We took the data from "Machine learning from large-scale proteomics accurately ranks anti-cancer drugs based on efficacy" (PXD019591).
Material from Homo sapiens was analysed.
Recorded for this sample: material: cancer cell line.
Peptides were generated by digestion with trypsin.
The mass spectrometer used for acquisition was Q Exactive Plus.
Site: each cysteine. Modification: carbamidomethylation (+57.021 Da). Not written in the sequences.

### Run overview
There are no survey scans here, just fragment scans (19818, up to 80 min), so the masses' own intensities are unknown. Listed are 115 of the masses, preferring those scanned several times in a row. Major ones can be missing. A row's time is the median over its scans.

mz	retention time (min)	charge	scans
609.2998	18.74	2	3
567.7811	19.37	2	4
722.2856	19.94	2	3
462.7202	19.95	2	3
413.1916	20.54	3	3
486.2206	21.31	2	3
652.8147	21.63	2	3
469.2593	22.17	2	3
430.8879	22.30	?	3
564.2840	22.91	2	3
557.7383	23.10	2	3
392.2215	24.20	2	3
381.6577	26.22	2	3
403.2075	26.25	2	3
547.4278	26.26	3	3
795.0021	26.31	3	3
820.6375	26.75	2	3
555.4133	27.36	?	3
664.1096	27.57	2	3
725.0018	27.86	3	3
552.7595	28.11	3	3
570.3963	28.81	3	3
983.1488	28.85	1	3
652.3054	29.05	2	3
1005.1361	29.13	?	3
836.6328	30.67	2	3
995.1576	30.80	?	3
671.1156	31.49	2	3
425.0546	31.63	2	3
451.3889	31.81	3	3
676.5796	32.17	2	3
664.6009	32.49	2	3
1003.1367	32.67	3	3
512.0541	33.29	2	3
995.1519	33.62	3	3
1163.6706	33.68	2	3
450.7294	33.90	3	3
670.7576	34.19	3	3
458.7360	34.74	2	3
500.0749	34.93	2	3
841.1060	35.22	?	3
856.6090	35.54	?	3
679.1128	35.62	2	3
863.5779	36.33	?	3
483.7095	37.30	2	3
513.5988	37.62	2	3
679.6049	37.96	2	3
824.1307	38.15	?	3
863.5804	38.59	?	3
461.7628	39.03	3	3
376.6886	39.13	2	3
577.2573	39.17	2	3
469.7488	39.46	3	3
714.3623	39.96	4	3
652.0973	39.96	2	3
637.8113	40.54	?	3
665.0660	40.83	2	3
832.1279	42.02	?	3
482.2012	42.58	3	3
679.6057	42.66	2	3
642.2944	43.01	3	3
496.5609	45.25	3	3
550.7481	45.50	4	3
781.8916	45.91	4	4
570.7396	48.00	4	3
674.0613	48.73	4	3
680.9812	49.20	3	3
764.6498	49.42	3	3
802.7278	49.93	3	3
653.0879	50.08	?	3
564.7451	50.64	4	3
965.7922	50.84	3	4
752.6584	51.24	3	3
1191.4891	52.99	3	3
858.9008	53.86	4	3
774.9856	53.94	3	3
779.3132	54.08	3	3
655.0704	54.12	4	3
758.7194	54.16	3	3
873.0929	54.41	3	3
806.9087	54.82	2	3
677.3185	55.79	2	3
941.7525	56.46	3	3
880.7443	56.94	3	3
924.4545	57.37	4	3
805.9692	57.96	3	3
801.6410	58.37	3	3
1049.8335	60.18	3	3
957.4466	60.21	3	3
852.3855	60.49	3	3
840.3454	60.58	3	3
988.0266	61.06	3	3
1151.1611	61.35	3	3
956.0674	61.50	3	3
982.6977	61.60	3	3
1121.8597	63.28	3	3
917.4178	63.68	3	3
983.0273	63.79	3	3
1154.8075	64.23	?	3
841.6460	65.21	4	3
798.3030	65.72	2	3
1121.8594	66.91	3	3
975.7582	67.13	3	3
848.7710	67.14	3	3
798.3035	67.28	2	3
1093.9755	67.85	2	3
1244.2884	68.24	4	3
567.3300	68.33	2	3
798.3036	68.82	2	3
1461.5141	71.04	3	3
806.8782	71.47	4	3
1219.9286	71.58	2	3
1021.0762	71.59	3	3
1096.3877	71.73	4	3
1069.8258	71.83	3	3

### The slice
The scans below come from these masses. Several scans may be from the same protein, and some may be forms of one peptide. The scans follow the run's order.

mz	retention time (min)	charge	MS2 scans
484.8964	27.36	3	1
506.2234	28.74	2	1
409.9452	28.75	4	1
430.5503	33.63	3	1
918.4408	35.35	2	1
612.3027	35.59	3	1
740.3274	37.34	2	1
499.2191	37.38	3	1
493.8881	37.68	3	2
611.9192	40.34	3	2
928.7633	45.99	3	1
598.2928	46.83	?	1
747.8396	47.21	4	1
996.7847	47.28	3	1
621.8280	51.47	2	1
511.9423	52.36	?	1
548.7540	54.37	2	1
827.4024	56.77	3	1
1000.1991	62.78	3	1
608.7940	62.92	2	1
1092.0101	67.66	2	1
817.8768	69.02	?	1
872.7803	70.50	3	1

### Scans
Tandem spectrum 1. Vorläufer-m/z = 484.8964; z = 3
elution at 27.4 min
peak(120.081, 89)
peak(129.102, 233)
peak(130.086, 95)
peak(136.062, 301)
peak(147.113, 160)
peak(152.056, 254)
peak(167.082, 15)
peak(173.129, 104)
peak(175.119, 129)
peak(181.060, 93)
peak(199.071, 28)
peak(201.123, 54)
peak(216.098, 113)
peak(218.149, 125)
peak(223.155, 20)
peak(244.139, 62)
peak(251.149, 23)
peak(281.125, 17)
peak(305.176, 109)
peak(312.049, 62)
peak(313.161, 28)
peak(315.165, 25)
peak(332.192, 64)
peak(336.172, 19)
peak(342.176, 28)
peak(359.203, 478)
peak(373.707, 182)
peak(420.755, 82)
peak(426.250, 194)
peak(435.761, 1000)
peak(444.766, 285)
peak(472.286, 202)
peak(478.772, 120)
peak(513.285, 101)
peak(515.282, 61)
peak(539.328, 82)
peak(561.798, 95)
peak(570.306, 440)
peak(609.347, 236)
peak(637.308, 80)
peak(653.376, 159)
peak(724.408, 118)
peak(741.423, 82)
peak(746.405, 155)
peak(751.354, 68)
Interpretation: SQNS[Phospho]PIHHIPSR (confidence 0.99)
From: Bcl-2-associated transcription factor 1 (BCLAF1, Q9NYF8)
Marked peaks: [(175.119, "y1"), (199.071, "b2-NH3"), (216.098, "b2"), (244.139, "y2-H2O"), (305.176, "y5++"), (342.176, "y3-NH3"), (359.203, "y3"), (373.707, "y6++"), (472.286, "y4"), (478.772, "y8++"), (513.285, "y9-H3PO4++"), (570.306, "y10-H3PO4++"), (609.347, "y5"), (746.405, "y6")]

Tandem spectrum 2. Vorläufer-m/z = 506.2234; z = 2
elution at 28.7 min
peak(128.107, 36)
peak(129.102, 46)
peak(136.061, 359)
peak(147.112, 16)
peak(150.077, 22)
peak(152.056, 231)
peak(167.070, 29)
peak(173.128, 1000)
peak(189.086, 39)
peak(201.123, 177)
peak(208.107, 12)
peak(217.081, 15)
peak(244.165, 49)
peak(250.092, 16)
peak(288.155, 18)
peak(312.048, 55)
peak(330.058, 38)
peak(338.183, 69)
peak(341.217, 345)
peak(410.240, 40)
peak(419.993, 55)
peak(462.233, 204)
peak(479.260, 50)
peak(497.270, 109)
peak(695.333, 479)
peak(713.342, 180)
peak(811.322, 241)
Interpretation: SLSESS[Phospho]PPK (confidence 0.90); SLSES[Phospho]SPPK (confidence 0.05)
From: LIM domain and actin-binding protein 1 (LIMA1, Q9UHB6)
Marked peaks for the first candidate: [(129.102, "y1-H2O"), (147.112, "y1"), (173.128, "a2"), (189.086, "internal SE-CO"), (201.123, "b2"), (217.081, "internal SE"), (244.165, "y2"), (288.155, "b3"), (341.217, "y3"), (410.240, "y4-H3PO4"), (497.270, "y5-H3PO4"), (713.342, "y7-H3PO4"), (811.322, "y7")]

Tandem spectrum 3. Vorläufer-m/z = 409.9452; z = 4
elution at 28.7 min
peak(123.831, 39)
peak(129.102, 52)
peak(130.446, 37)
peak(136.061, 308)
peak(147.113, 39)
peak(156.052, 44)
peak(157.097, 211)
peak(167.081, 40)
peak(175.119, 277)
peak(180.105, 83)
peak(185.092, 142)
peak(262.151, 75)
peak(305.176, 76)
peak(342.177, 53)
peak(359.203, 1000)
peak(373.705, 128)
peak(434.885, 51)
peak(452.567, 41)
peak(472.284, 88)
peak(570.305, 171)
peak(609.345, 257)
Compared with scan 1, this peptide measures about 184.08 Da heavier. Shared peaks include scan 1's y1, y3, y4, y5, y5++ and y6++.
Interpretation: SPSQNS[Phospho]PIHHIPSR (confidence 0.95)
From: Bcl-2-associated transcription factor 1 (BCLAF1, Q9NYF8)
Marked peaks: [(157.097, "a2"), (167.081, "b2-H2O"), (175.119, "y1"), (180.105, "y3++"), (185.092, "b2"), (262.151, "y2"), (305.176, "y5++"), (342.177, "y3-NH3"), (359.203, "y3"), (373.705, "y6++"), (472.284, "y4"), (570.305, "y10-H3PO4++"), (609.345, "y5")]

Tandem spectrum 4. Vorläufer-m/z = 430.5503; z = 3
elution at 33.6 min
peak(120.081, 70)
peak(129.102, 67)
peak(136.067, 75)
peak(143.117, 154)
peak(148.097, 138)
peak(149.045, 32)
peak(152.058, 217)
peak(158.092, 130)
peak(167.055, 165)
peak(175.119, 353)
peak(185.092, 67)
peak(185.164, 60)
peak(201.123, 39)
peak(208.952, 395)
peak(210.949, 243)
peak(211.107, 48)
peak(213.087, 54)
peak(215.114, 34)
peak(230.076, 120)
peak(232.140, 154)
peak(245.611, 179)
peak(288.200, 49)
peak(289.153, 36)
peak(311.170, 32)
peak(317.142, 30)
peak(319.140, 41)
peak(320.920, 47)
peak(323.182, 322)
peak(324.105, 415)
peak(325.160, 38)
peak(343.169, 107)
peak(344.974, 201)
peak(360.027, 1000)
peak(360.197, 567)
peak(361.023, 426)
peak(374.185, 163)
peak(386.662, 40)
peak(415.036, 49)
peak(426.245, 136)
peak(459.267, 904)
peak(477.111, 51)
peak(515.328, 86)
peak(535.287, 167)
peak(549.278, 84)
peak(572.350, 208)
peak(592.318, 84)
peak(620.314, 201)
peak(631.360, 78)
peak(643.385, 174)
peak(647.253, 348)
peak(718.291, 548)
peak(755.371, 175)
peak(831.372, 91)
Interpretation: RS[Phospho]PPEALVQGR (confidence 0.99)
From: LIM domain and actin-binding protein 1 (LIMA1, Q9UHB6)
Marked peaks: [(158.092, "y1-NH3"), (175.119, "y1"), (215.114, "y2-NH3"), (232.140, "y2"), (323.182, "b3-H3PO4"), (324.105, "b2"), (343.169, "y3-NH3"), (360.197, "y3"), (459.267, "y4"), (549.278, "b5-H3PO4"), (572.350, "y5"), (620.314, "b6-H3PO4"), (643.385, "y6"), (647.253, "b5"), (718.291, "b6"), (831.372, "b7")]

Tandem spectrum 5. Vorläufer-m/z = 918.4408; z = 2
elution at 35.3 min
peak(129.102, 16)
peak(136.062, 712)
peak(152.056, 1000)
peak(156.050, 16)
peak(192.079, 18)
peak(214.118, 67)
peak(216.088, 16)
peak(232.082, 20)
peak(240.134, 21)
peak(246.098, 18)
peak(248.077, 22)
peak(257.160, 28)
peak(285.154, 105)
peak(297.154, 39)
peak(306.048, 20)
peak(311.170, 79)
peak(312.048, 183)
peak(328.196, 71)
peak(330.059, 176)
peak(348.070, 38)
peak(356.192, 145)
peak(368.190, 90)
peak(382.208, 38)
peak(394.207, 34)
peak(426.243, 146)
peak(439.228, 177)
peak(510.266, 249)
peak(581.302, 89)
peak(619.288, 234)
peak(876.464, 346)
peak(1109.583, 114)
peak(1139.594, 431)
Interpretation: AAAAAATAPPS[Phospho]PGPAQPGPR (confidence 0.90)
From: Sterile alpha motif domain-containing protein 1 (SAMD1, Q6SPF0)
Marked peaks: [(214.118, "b3"), (257.160, "a4"), (285.154, "b4"), (297.154, "internal PAQ"), (328.196, "a5"), (356.192, "b5"), (394.207, "internal PAQP"), (426.243, "y4"), (510.266, "b7-H2O"), (581.302, "b8-H2O"), (619.288, "y12++"), (876.464, "y9"), (1139.594, "y12-H3PO4")]

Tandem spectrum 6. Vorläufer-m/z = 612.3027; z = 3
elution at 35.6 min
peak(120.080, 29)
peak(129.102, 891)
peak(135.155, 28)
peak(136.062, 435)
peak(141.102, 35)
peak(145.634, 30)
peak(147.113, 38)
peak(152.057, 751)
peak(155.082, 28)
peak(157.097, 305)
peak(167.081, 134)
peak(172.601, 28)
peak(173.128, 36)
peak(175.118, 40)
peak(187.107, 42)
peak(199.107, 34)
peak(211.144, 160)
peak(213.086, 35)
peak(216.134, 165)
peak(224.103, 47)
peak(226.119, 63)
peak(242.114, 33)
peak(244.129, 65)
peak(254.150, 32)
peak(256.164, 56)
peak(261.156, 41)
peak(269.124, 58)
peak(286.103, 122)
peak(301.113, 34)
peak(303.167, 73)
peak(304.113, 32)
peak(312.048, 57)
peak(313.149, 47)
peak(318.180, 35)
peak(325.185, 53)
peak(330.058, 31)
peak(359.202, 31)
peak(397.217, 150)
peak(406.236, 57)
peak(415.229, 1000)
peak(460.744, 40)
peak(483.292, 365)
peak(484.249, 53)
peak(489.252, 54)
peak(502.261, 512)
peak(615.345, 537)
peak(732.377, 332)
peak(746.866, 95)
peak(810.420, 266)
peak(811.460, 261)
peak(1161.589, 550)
Interpretation: VGVSSKPDSS[Phospho]PVLSPGNK (confidence 0.50); VGVSSKPDS[Phospho]SPVLSPGNK (confidence 0.30); VGVSS[Phospho]KPDSSPVLSPGNK (confidence 0.10); VGVS[Phospho]SKPDSSPVLSPGNK (confidence 0.05)
From: Misshapen-like kinase 1 (MINK1, Q8N4C8)
Marked peaks for the first candidate: [(129.102, "a2"), (147.113, "y1"), (155.082, "internal PG"), (157.097, "b2"), (187.107, "internal VS"), (213.086, "internal PD"), (216.134, "internal SK"), (224.103, "internal SPG-H2O"), (242.114, "internal SPG"), (244.129, "y2-NH3"), (256.164, "b3"), (261.156, "y2"), (269.124, "internal PGN"), (303.167, "internal SSK"), (318.180, "y3"), (325.185, "b4-H2O"), (397.217, "y4-H2O"), (406.236, "y8++"), (415.229, "y4"), (484.249, "y5-H2O"), (502.261, "y5"), (615.345, "y6"), (811.460, "y8")]

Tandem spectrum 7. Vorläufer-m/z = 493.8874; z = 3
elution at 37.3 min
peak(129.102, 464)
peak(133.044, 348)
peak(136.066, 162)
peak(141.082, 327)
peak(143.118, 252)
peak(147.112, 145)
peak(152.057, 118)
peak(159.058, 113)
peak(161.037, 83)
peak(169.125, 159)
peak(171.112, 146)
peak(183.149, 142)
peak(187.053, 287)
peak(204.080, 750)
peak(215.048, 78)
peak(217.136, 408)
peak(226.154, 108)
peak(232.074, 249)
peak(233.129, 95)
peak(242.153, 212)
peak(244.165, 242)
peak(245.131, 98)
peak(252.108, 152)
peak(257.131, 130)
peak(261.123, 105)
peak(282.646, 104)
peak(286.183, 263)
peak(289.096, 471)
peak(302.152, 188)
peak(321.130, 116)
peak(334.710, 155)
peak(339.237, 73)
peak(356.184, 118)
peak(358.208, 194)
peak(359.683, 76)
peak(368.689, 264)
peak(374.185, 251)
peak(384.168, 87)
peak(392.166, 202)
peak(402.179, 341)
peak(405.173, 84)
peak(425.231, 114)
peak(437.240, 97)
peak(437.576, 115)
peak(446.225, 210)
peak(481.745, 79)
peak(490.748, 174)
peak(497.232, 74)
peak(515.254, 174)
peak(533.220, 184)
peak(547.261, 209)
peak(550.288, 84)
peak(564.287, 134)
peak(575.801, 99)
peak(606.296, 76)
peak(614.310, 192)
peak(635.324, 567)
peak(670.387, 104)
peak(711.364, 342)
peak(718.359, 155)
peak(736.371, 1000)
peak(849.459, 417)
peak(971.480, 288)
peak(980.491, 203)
Interpretation: CAGIMITAS[Phospho]HNPK (confidence 0.99)
From: Phosphopentomutase (PGM2, Q96G03)
Marked peaks: [(129.102, "y1-H2O"), (133.044, "a1"), (143.118, "internal GI-CO"), (147.112, "y1"), (171.112, "internal GI"), (204.080, "a2"), (217.136, "internal IM-CO"), (226.154, "y2-H2O"), (232.074, "b2"), (244.165, "y2"), (245.131, "internal IM"), (252.108, "internal HN"), (282.646, "y5-H3PO4++"), (289.096, "b3"), (302.152, "internal GIM"), (358.208, "y3"), (368.689, "y7-H3PO4++"), (374.185, "a4"), (384.168, "b4-H2O"), (402.179, "b4"), (425.231, "y8-H3PO4++"), (490.748, "y9-H3PO4++"), (533.220, "b5"), (564.287, "y5-H3PO4"), (575.801, "y11-H3PO4++"), (635.324, "y6-H3PO4"), (736.371, "y7-H3PO4"), (849.459, "y8-H3PO4"), (980.491, "y9-H3PO4")]

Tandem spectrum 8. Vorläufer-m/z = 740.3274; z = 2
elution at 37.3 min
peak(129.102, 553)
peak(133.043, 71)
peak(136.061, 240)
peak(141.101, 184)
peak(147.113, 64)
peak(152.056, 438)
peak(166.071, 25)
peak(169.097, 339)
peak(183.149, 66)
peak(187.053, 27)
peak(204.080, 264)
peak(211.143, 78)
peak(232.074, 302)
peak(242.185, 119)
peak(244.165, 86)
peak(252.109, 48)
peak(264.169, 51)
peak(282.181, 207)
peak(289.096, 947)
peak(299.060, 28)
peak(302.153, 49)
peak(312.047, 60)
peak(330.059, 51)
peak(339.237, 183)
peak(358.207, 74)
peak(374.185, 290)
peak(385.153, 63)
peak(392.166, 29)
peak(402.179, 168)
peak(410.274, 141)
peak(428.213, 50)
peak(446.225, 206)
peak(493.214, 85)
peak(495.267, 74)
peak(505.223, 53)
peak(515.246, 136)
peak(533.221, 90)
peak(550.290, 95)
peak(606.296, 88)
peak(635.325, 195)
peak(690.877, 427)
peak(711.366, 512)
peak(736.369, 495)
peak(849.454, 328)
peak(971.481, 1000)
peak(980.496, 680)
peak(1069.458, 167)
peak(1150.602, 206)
The same neutral mass as scan 7, in a different charge state and at about the same time. Recurring here: scan 7's b2, b3, b4, b5, y1, y2 and y3.
Interpretation: CAGIMITAS[Phospho]HNPK (confidence 0.95); CAGIMIT[Phospho]ASHNPK (confidence 0.05)
From: Phosphopentomutase (PGM2, Q96G03)
Marked peaks for the first candidate: [(129.102, "y1-H2O"), (133.043, "a1"), (147.113, "y1"), (204.080, "a2"), (232.074, "b2"), (244.165, "y2"), (289.096, "b3"), (302.153, "internal GIM"), (358.207, "y3"), (374.185, "a4"), (402.179, "b4"), (495.267, "y4"), (505.223, "a5"), (533.221, "b5"), (635.325, "y6-H3PO4"), (736.369, "y7-H3PO4"), (849.454, "y8-H3PO4"), (980.496, "y9-H3PO4"), (1150.602, "y11-H3PO4")]

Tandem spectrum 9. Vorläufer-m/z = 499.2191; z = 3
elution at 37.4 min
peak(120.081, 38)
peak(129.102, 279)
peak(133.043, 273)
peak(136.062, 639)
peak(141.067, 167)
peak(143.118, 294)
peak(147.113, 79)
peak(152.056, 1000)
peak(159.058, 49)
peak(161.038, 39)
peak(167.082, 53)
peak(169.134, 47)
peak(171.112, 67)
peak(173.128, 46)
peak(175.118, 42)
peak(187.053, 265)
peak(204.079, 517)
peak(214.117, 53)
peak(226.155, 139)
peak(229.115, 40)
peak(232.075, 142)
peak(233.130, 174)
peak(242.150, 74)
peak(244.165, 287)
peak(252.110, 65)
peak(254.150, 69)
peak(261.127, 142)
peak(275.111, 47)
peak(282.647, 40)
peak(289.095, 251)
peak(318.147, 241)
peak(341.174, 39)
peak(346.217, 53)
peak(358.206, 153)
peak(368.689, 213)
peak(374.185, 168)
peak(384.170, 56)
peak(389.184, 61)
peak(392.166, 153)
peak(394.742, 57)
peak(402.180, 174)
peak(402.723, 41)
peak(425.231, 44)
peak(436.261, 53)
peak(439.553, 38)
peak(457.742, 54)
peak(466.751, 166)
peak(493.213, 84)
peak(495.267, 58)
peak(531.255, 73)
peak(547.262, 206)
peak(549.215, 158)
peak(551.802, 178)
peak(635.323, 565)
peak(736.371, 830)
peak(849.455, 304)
Relative to scan 7, this peptide measures about 16.00 Da heavier. The peaks in common include scan 7's b2, b3, b4, y1, y2 and y3. Shifted by that mass: scan 7's b5 to 549.215.
Interpretation: CAGIM[Oxidation]ITAS[Phospho]HNPK (confidence 0.98)
From: Phosphopentomutase (PGM2, Q96G03)
Marked peaks: [(129.102, "y1-H2O"), (133.043, "a1"), (143.118, "internal GI-CO"), (147.113, "y1"), (171.112, "internal GI"), (204.079, "a2"), (226.155, "y2-H2O"), (232.075, "b2"), (233.130, "internal IM[Oxidation]-CO"), (242.150, "internal AGI"), (244.165, "y2"), (252.110, "internal HN"), (261.127, "internal IM[Oxidation]"), (282.647, "y5-H3PO4++"), (289.095, "b3"), (318.147, "internal GIM[Oxidation]"), (358.206, "y3"), (368.689, "y7-H3PO4++"), (374.185, "a4"), (384.170, "b4-H2O"), (389.184, "internal AGIM[Oxidation]"), (402.180, "b4"), (425.231, "y8-H3PO4++"), (493.213, "precursor-H2O+++"), (495.267, "y4"), (549.215, "b5"), (635.323, "y6-H3PO4"), (736.371, "y7-H3PO4"), (849.455, "y8-H3PO4")]

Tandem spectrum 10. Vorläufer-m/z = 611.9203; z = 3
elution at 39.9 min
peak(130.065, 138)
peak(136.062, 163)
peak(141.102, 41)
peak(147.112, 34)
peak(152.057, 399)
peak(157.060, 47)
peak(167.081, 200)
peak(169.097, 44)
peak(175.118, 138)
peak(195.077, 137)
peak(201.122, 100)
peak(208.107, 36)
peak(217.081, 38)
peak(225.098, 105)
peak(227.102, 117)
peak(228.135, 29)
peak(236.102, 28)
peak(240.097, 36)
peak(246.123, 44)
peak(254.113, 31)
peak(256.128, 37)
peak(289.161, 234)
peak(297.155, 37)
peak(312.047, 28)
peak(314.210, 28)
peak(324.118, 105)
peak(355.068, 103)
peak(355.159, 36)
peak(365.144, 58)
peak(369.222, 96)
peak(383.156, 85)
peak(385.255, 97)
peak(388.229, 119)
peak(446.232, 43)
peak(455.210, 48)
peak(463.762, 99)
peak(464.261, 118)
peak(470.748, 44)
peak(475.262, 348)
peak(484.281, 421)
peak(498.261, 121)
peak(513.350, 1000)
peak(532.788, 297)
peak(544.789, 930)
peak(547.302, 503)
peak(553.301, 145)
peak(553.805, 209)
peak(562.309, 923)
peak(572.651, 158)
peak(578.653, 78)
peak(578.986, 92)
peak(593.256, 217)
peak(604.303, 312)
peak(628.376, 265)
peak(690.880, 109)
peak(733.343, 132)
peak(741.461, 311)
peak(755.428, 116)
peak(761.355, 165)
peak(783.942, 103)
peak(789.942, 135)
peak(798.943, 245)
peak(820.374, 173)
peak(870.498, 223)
Interpretation: KGWSMS[Phospho]EQSEESVGGR (confidence 0.60); KGWS[Phospho]MSEQSEESVGGR (confidence 0.30)
From: LIM domain and actin-binding protein 1 (LIMA1, Q9UHB6)
Marked peaks for the first candidate: [(169.097, "b2-NH3"), (175.118, "y1"), (289.161, "y3"), (388.229, "y4"), (475.262, "y5"), (604.303, "y6"), (733.343, "y7"), (820.374, "y8")]

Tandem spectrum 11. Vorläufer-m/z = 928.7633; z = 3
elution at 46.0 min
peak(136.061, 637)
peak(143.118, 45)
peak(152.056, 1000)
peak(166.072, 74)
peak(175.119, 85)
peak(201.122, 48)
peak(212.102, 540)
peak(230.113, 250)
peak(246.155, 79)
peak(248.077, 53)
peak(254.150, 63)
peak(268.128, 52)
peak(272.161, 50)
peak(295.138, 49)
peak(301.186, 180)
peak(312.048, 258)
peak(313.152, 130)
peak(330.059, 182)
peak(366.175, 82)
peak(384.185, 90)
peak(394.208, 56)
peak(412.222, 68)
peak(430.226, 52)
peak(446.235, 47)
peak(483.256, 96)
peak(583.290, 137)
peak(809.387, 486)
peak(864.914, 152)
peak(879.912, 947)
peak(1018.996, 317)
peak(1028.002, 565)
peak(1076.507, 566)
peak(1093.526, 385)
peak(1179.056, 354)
Interpretation: ASAVTAMGQLSSQGLHAPTS[Phospho]PEHAEAR (confidence 0.80); ASAVTAMGQLSSQGLHAPT[Phospho]SPEHAEAR (confidence 0.10)
From: Integrator complex assembly factor BRAT1 (BRAT1, Q6PJG6)
Marked peaks for the first candidate: [(175.119, "y1"), (201.122, "internal VT"), (212.102, "b3-H2O"), (230.113, "b3"), (246.155, "y2"), (254.150, "internal AVT-H2O"), (272.161, "internal AVT"), (412.222, "b5-H2O"), (430.226, "b5"), (446.235, "y4"), (483.256, "b6-H2O"), (583.290, "y5"), (809.387, "y7"), (1028.002, "y20-H3PO4++"), (1076.507, "y10-H3PO4"), (1093.526, "y21-H3PO4++")]

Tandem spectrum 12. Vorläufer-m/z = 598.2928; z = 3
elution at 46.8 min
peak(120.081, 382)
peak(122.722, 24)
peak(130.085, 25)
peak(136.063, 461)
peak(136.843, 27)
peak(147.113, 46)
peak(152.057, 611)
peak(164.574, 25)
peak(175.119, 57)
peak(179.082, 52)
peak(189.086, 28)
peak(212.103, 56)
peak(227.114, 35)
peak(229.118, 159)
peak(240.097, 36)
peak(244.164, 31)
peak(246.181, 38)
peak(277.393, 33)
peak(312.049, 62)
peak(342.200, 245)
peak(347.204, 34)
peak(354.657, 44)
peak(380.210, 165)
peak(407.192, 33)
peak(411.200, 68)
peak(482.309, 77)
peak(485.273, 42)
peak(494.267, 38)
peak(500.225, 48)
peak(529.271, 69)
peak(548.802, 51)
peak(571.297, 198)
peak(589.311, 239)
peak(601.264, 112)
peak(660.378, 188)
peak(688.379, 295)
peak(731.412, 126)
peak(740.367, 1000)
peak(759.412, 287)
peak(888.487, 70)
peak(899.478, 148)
Interpretation: SRPFTVAASFQS[Phospho]TSVK (confidence 0.40); SRPFTVAASFQSTS[Phospho]VK (confidence 0.30); SRPFTVAASFQST[Phospho]SVK (confidence 0.15)
From: LIM domain and actin-binding protein 1 (LIMA1, Q9UHB6)
Marked peaks for the first candidate: [(120.081, "immonium F"), (130.085, "y1-NH3"), (147.113, "y1"), (227.114, "b2-NH3"), (246.181, "y2"), (380.210, "b7++"), (571.297, "b5-H2O"), (589.311, "b5"), (601.264, "y5"), (660.378, "a6"), (688.379, "b6"), (759.412, "b7"), (899.478, "b9-H2O")]

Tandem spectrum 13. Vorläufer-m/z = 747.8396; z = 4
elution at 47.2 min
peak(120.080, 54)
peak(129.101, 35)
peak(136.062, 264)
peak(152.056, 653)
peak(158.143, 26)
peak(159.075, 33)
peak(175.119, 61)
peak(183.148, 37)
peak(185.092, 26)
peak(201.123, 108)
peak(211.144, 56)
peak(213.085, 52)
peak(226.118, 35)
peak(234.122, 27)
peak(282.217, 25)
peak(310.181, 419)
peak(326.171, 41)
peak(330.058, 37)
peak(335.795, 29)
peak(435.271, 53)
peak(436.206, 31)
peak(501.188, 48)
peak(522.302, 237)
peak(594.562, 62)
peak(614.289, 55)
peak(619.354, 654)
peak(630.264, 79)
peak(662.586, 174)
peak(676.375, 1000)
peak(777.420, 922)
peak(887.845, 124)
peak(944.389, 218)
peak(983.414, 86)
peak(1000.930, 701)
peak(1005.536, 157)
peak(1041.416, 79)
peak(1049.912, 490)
Interpretation: LPDSSNKIEEDRCS[Phospho]NSADITGPSFIR (confidence 0.25); LPDS[Phospho]SNKIEEDRCSNSADITGPSFIR (confidence 0.20); LPDSSNKIEEDRCSNS[Phospho]ADITGPSFIR (confidence 0.20); LPDSS[Phospho]NKIEEDRCSNSADITGPSFIR (confidence 0.20)
From: Rho GTPase-activating protein 29 (ARHGAP29, Q52LW3)
Marked peaks for the first candidate: [(120.080, "immonium F"), (159.075, "internal SA"), (175.119, "y1"), (183.148, "a2"), (185.092, "internal PS"), (211.144, "b2"), (213.085, "internal PD"), (310.181, "y5++"), (326.171, "b3"), (435.271, "y3"), (522.302, "y4"), (619.354, "y5"), (676.375, "y6"), (777.420, "y7"), (1000.930, "b18-H3PO4++"), (1005.536, "y9"), (1041.416, "b18-NH3++"), (1049.912, "b18++")]

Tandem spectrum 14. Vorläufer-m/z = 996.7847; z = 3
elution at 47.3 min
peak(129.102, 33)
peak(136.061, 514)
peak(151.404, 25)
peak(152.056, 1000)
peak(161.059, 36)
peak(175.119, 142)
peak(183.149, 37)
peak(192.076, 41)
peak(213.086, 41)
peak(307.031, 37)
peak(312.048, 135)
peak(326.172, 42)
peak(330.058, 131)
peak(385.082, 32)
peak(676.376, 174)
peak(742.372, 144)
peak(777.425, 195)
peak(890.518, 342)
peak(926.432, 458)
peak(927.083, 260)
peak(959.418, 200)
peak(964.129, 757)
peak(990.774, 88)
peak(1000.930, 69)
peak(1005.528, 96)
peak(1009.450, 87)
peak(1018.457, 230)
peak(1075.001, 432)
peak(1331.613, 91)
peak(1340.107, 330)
Interpretation: LPDSSNKIEEDRCSNS[Phospho]ADITGPSFIR (confidence 0.50); LPDSSNKIEEDRCS[Phospho]NSADITGPSFIR (confidence 0.40)
From: Rho GTPase-activating protein 29 (ARHGAP29, Q52LW3)
Marked peaks for the first candidate: [(175.119, "y1"), (183.149, "a2"), (213.086, "internal PD"), (326.172, "b3"), (676.376, "y6"), (742.372, "b7"), (777.425, "y7"), (890.518, "y8"), (964.129, "precursor-H3PO4+++"), (990.774, "precursor-H2O+++"), (1000.930, "b18-H3PO4++"), (1005.528, "y9"), (1018.457, "y18-H3PO4++"), (1075.001, "y19-H3PO4++")]

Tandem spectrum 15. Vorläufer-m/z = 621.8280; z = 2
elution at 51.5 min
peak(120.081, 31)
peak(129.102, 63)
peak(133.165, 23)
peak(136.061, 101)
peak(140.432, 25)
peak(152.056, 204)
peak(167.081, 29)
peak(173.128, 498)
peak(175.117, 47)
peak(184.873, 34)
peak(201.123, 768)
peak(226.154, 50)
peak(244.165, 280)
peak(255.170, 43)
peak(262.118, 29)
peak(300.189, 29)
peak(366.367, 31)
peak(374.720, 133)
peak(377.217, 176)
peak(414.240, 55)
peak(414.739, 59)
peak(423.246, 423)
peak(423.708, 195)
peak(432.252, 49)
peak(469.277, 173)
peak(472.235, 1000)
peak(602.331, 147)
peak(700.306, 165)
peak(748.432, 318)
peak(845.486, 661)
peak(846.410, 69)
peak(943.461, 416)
Interpretation: SLVPPLS[Phospho]PQPK (confidence 0.99)
From: Ras-associated and pleckstrin homology domains-containing protein 1 (RAPH1, Q70E73)
Marked peaks: [(129.102, "y1-H2O"), (173.128, "a2"), (201.123, "b2"), (226.154, "y2-H2O"), (244.165, "y2"), (300.189, "b3"), (374.720, "y7-H3PO4++"), (423.246, "y8-H3PO4++"), (423.708, "y7++"), (469.277, "y4"), (472.235, "y8++"), (700.306, "internal PPLS[Phospho]PQ"), (748.432, "y7-H3PO4"), (845.486, "y8-H3PO4"), (846.410, "y7"), (943.461, "y8")]

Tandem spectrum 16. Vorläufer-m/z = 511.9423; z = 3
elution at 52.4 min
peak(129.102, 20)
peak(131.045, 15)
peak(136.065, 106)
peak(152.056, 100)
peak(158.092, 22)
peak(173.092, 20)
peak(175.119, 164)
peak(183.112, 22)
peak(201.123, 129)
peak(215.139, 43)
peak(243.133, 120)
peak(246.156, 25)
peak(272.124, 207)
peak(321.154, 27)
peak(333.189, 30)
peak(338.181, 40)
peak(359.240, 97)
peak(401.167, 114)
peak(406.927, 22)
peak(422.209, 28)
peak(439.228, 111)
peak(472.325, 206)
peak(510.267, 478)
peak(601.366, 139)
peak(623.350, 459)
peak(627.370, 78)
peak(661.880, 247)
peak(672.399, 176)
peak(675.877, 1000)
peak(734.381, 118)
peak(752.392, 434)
Interpretation: LS[Phospho]QRPTVAELLAR (confidence 0.80); LSQRPT[Phospho]VAELLAR (confidence 0.20)
From: Phosphatase and actin regulator 4 (PHACTR4, Q8IZ21)
Marked peaks for the first candidate: [(158.092, "y1-NH3"), (175.119, "y1"), (183.112, "b2-H3PO4"), (246.156, "y2"), (333.189, "b6-H3PO4++"), (359.240, "y3"), (472.325, "y4"), (601.366, "y5"), (627.370, "y11++"), (661.880, "y12-H3PO4++"), (672.399, "y6")]

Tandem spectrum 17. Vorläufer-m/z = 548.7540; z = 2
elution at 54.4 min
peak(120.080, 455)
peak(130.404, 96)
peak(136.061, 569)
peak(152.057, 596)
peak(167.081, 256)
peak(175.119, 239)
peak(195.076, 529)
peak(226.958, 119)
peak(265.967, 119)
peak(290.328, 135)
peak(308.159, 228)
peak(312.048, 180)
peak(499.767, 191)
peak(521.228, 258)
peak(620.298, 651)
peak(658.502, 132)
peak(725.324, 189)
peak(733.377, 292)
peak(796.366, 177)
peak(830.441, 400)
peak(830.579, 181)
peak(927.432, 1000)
Interpretation: VS[Phospho]PLVWCR (confidence 0.99)
From: SLAIN motif-containing protein 2 (SLAIN2, Q9P270)
Marked peaks: [(175.119, "y1"), (499.767, "precursor-H3PO4++"), (521.228, "y3"), (620.298, "y4"), (733.377, "y5"), (830.441, "y6")]

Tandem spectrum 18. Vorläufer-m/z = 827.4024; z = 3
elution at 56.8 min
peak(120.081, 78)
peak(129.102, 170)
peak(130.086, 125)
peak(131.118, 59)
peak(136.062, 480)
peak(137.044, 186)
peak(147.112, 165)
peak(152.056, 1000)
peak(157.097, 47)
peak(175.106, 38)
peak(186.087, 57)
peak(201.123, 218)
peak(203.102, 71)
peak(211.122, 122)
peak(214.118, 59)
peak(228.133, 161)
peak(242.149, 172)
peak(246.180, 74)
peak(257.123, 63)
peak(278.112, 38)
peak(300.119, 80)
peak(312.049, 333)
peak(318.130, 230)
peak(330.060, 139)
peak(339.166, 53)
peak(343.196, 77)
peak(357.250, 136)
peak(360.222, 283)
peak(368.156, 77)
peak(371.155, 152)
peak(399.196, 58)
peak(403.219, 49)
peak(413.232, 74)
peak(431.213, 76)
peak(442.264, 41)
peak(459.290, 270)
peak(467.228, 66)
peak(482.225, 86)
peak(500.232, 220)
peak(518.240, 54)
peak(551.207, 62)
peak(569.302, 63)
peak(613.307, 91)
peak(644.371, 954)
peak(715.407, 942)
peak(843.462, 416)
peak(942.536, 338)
Interpretation: TTDLSIQS[Phospho]PSADLEVQAGQVNVK (confidence 0.80); TTDLSIQSPS[Phospho]ADLEVQAGQVNVK (confidence 0.15)
From: Protein AHNAK2 (AHNAK2, Q8IVF2)
Marked peaks for the first candidate: [(129.102, "y1-H2O"), (130.086, "y1-NH3"), (147.112, "y1"), (175.106, "a2"), (186.087, "internal GQ"), (201.123, "internal LS"), (203.102, "b2"), (214.118, "internal VN"), (228.133, "internal VQ"), (242.149, "internal IQ"), (246.180, "y2"), (257.123, "internal QAG"), (300.119, "b3-H2O"), (318.130, "b3"), (343.196, "y3-NH3"), (360.222, "y3"), (371.155, "internal PSAD"), (399.196, "internal GQVN"), (403.219, "a4"), (431.213, "b4"), (442.264, "y4-NH3"), (459.290, "y4"), (500.232, "b5-H2O"), (518.240, "b5"), (644.371, "y6"), (715.407, "y7"), (843.462, "y8"), (942.536, "y9")]

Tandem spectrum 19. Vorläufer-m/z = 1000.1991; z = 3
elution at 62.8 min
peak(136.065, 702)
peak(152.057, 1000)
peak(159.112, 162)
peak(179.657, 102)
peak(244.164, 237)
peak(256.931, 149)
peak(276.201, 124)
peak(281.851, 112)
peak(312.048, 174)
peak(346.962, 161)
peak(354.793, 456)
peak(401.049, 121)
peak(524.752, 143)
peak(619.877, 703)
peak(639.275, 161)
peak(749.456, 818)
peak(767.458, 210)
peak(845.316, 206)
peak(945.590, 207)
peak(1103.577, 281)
Interpretation: KQPAFPASYIPPS[Phospho]PPTPPVPVPPPTLPK with an M+1 precursor (confidence 0.50); KQPAFPASY[Phospho]IPPSPPTPPVPVPPPTLPK with an M+1 precursor (confidence 0.05)
From: Ras-associated and pleckstrin homology domains-containing protein 1 (RAPH1, Q70E73), if the peptide is right
Marked peaks for the first candidate: [(244.164, "y2"), (619.877, "y12++"), (749.456, "y7"), (767.458, "y15++"), (945.590, "y9"), (1103.577, "b10")]

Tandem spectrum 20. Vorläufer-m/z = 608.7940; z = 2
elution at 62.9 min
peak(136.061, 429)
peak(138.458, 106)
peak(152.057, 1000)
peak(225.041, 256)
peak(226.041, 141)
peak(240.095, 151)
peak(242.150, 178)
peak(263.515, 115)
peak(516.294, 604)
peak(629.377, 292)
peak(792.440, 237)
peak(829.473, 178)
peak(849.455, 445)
Interpretation: S[Phospho]SLGYIPLMR (confidence 0.45); SS[Phospho]LGYIPLMR (confidence 0.40)
From: Serine/threonine-protein kinase D2 (PRKD2, Q9BZL6)
Marked peaks for the first candidate: [(516.294, "y4"), (629.377, "y5"), (792.440, "y6"), (849.455, "y7")]

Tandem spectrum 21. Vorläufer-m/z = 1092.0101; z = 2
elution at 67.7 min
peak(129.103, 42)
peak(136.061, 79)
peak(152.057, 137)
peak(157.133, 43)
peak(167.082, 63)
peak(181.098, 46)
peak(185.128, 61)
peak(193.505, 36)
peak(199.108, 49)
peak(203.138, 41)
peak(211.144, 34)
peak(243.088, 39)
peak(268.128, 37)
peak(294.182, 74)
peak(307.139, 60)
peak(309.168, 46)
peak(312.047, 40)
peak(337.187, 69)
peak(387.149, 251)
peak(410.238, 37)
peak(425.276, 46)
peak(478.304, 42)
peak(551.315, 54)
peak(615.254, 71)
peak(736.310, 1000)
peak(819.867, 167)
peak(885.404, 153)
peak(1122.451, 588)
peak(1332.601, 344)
Interpretation: KSSSSSGDPSSDPLGS[Phospho]PTLLAL (confidence 0.55)
From: Fos-related antigen 1 (FOSL1, P15407), if the peptide is right
Marked peaks: [(185.128, "y2-H2O"), (199.108, "b2-NH3"), (203.138, "y2"), (211.144, "internal PL"), (387.149, "internal DPSS"), (425.276, "internal PTLL"), (736.310, "b8"), (885.404, "b19-H3PO4++"), (1122.451, "b12"), (1332.601, "b14")]

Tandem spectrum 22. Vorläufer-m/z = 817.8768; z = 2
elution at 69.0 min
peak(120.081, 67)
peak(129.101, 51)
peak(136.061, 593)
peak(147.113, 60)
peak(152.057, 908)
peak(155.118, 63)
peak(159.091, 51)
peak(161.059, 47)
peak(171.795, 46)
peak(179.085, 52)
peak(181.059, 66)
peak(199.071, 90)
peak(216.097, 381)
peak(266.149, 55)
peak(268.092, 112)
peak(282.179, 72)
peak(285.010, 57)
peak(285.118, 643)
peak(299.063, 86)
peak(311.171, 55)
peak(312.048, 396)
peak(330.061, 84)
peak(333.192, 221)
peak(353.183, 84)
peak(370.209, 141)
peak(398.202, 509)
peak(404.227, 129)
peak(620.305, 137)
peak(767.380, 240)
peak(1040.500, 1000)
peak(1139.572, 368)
Interpretation: SQS[Phospho]IVSSVFSEAWK (confidence 0.98)
From: Ras-associated and pleckstrin homology domains-containing protein 1 (RAPH1, Q70E73)
Marked peaks: [(120.081, "immonium F"), (129.101, "y1-H2O"), (147.113, "y1"), (159.091, "immonium W"), (199.071, "b2-NH3"), (216.097, "b2"), (285.118, "b3-H3PO4"), (333.192, "y2"), (398.202, "b4-H3PO4"), (404.227, "y3"), (620.305, "y5"), (767.380, "y6"), (1040.500, "y9"), (1139.572, "y10")]

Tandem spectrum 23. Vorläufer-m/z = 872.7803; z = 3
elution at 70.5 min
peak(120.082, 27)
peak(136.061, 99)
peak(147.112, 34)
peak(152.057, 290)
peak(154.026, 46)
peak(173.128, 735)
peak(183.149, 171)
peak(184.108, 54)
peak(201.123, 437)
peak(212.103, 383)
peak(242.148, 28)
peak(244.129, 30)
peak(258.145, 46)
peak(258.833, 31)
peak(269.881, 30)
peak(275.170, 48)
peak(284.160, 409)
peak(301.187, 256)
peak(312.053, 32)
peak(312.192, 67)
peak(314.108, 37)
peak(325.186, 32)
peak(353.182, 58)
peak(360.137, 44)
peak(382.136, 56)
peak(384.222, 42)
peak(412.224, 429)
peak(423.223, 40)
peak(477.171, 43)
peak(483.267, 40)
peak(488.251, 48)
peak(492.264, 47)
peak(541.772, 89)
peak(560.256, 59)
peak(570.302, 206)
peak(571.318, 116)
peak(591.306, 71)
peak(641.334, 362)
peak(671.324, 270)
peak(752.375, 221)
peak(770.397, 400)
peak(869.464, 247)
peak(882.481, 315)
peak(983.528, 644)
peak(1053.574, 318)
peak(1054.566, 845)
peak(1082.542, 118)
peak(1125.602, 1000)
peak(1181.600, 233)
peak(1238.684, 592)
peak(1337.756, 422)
Interpretation: SLT[Phospho]QPITTEEVVIAATLQASAHQK (confidence 0.75); S[Phospho]LTQPITTEEVVIAATLQASAHQK (confidence 0.15)
From: a variant or close relative of Supervillin (SVIL, O95425)
Marked peaks for the first candidate: [(147.112, "y1"), (173.128, "a2"), (201.123, "b2"), (242.148, "internal LQ"), (244.129, "internal AAT"), (258.145, "y2-NH3"), (275.170, "y2"), (284.160, "b3-H3PO4"), (312.192, "internal PIT"), (360.137, "internal TEE"), (382.136, "b3"), (412.224, "y3"), (483.267, "y4"), (492.264, "y9++"), (570.302, "y5"), (641.334, "y6"), (671.324, "internal PITTEE"), (752.375, "y7-NH3"), (882.481, "y8"), (983.528, "y9"), (1054.566, "y10"), (1082.542, "b10-H3PO4"), (1125.602, "y11"), (1181.600, "b11-H3PO4"), (1238.684, "y12"), (1337.756, "y13")]

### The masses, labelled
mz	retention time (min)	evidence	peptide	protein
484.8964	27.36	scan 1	SQNS[Phospho]PIHHIPSR	BCLAF1
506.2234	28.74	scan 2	SLSESS[Phospho]PPK (site uncertain)	LIMA1
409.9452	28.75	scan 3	SPSQNS[Phospho]PIHHIPSR	BCLAF1
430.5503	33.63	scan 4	RS[Phospho]PPEALVQGR	LIMA1
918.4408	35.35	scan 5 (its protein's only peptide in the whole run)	AAAAAATAPPS[Phospho]PGPAQPGPR	SAMD1 (rests on one peptide)
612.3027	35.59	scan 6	VGVSSKPDSS[Phospho]PVLSPGNK (site uncertain)	MINK1
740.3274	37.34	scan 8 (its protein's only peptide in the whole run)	CAGIMITAS[Phospho]HNPK (site uncertain)	PGM2 (rests on one peptide)
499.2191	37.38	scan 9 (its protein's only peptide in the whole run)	CAGIM[Oxidation]ITAS[Phospho]HNPK	PGM2 (rests on one peptide)
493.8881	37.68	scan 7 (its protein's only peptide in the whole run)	CAGIMITAS[Phospho]HNPK	PGM2 (rests on one peptide)
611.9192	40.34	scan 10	KGWSMS[Phospho]EQSEESVGGR (site uncertain)	LIMA1
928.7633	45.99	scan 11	ASAVTAMGQLSSQGLHAPTS[Phospho]PEHAEAR (site uncertain)	BRAT1
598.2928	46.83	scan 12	SRPFTVAASFQS[Phospho]TSVK (site uncertain)	LIMA1
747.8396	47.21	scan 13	LPDSSNKIEEDRCS[Phospho]NSADITGPSFIR (site uncertain)	ARHGAP29
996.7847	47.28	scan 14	LPDSSNKIEEDRCSNS[Phospho]ADITGPSFIR (site uncertain)	ARHGAP29
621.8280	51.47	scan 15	SLVPPLS[Phospho]PQPK	RAPH1
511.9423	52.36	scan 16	LS[Phospho]QRPTVAELLAR (site uncertain)	PHACTR4
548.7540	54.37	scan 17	VS[Phospho]PLVWCR	SLAIN2
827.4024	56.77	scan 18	TTDLSIQS[Phospho]PSADLEVQAGQVNVK (site uncertain)	AHNAK2
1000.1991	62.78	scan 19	KQPAFPASYIPPS[Phospho]PPTPPVPVPPPTLPK with an M+1 precursor (uncertain)	RAPH1, if the peptide is right
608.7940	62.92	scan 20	S[Phospho]SLGYIPLMR (site uncertain)	PRKD2
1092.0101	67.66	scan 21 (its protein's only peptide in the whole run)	KSSSSSGDPSSDPLGS[Phospho]PTLLAL (uncertain)	FOSL1, if the peptide is right (rests on one peptide)
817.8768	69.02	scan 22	SQS[Phospho]IVSSVFSEAWK	RAPH1
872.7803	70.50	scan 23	SLT[Phospho]QPITTEEVVIAATLQASAHQK (site uncertain)	a variant or close relative of SVIL

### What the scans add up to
- Scans 1 and 3: 2 peptides of Bcl-2-associated transcription factor 1 (BCLAF1, Q9NYF8). These scans cover residues 285-298 of its 920 residues.
- Scans 2, 4, 10 and 12: 4 peptides of LIM domain and actin-binding protein 1 (LIMA1, Q9UHB6). These scans cover residues 131-141, 369-377, 588-603 and 614-629 of its 759 residues.
- Scans 15 and 22: 2 peptides of Ras-associated and pleckstrin homology domains-containing protein 1 (RAPH1, Q70E73). These scans cover residues 569-582 and 604-614 of its 1250 residues. Scan 19 may belong here too.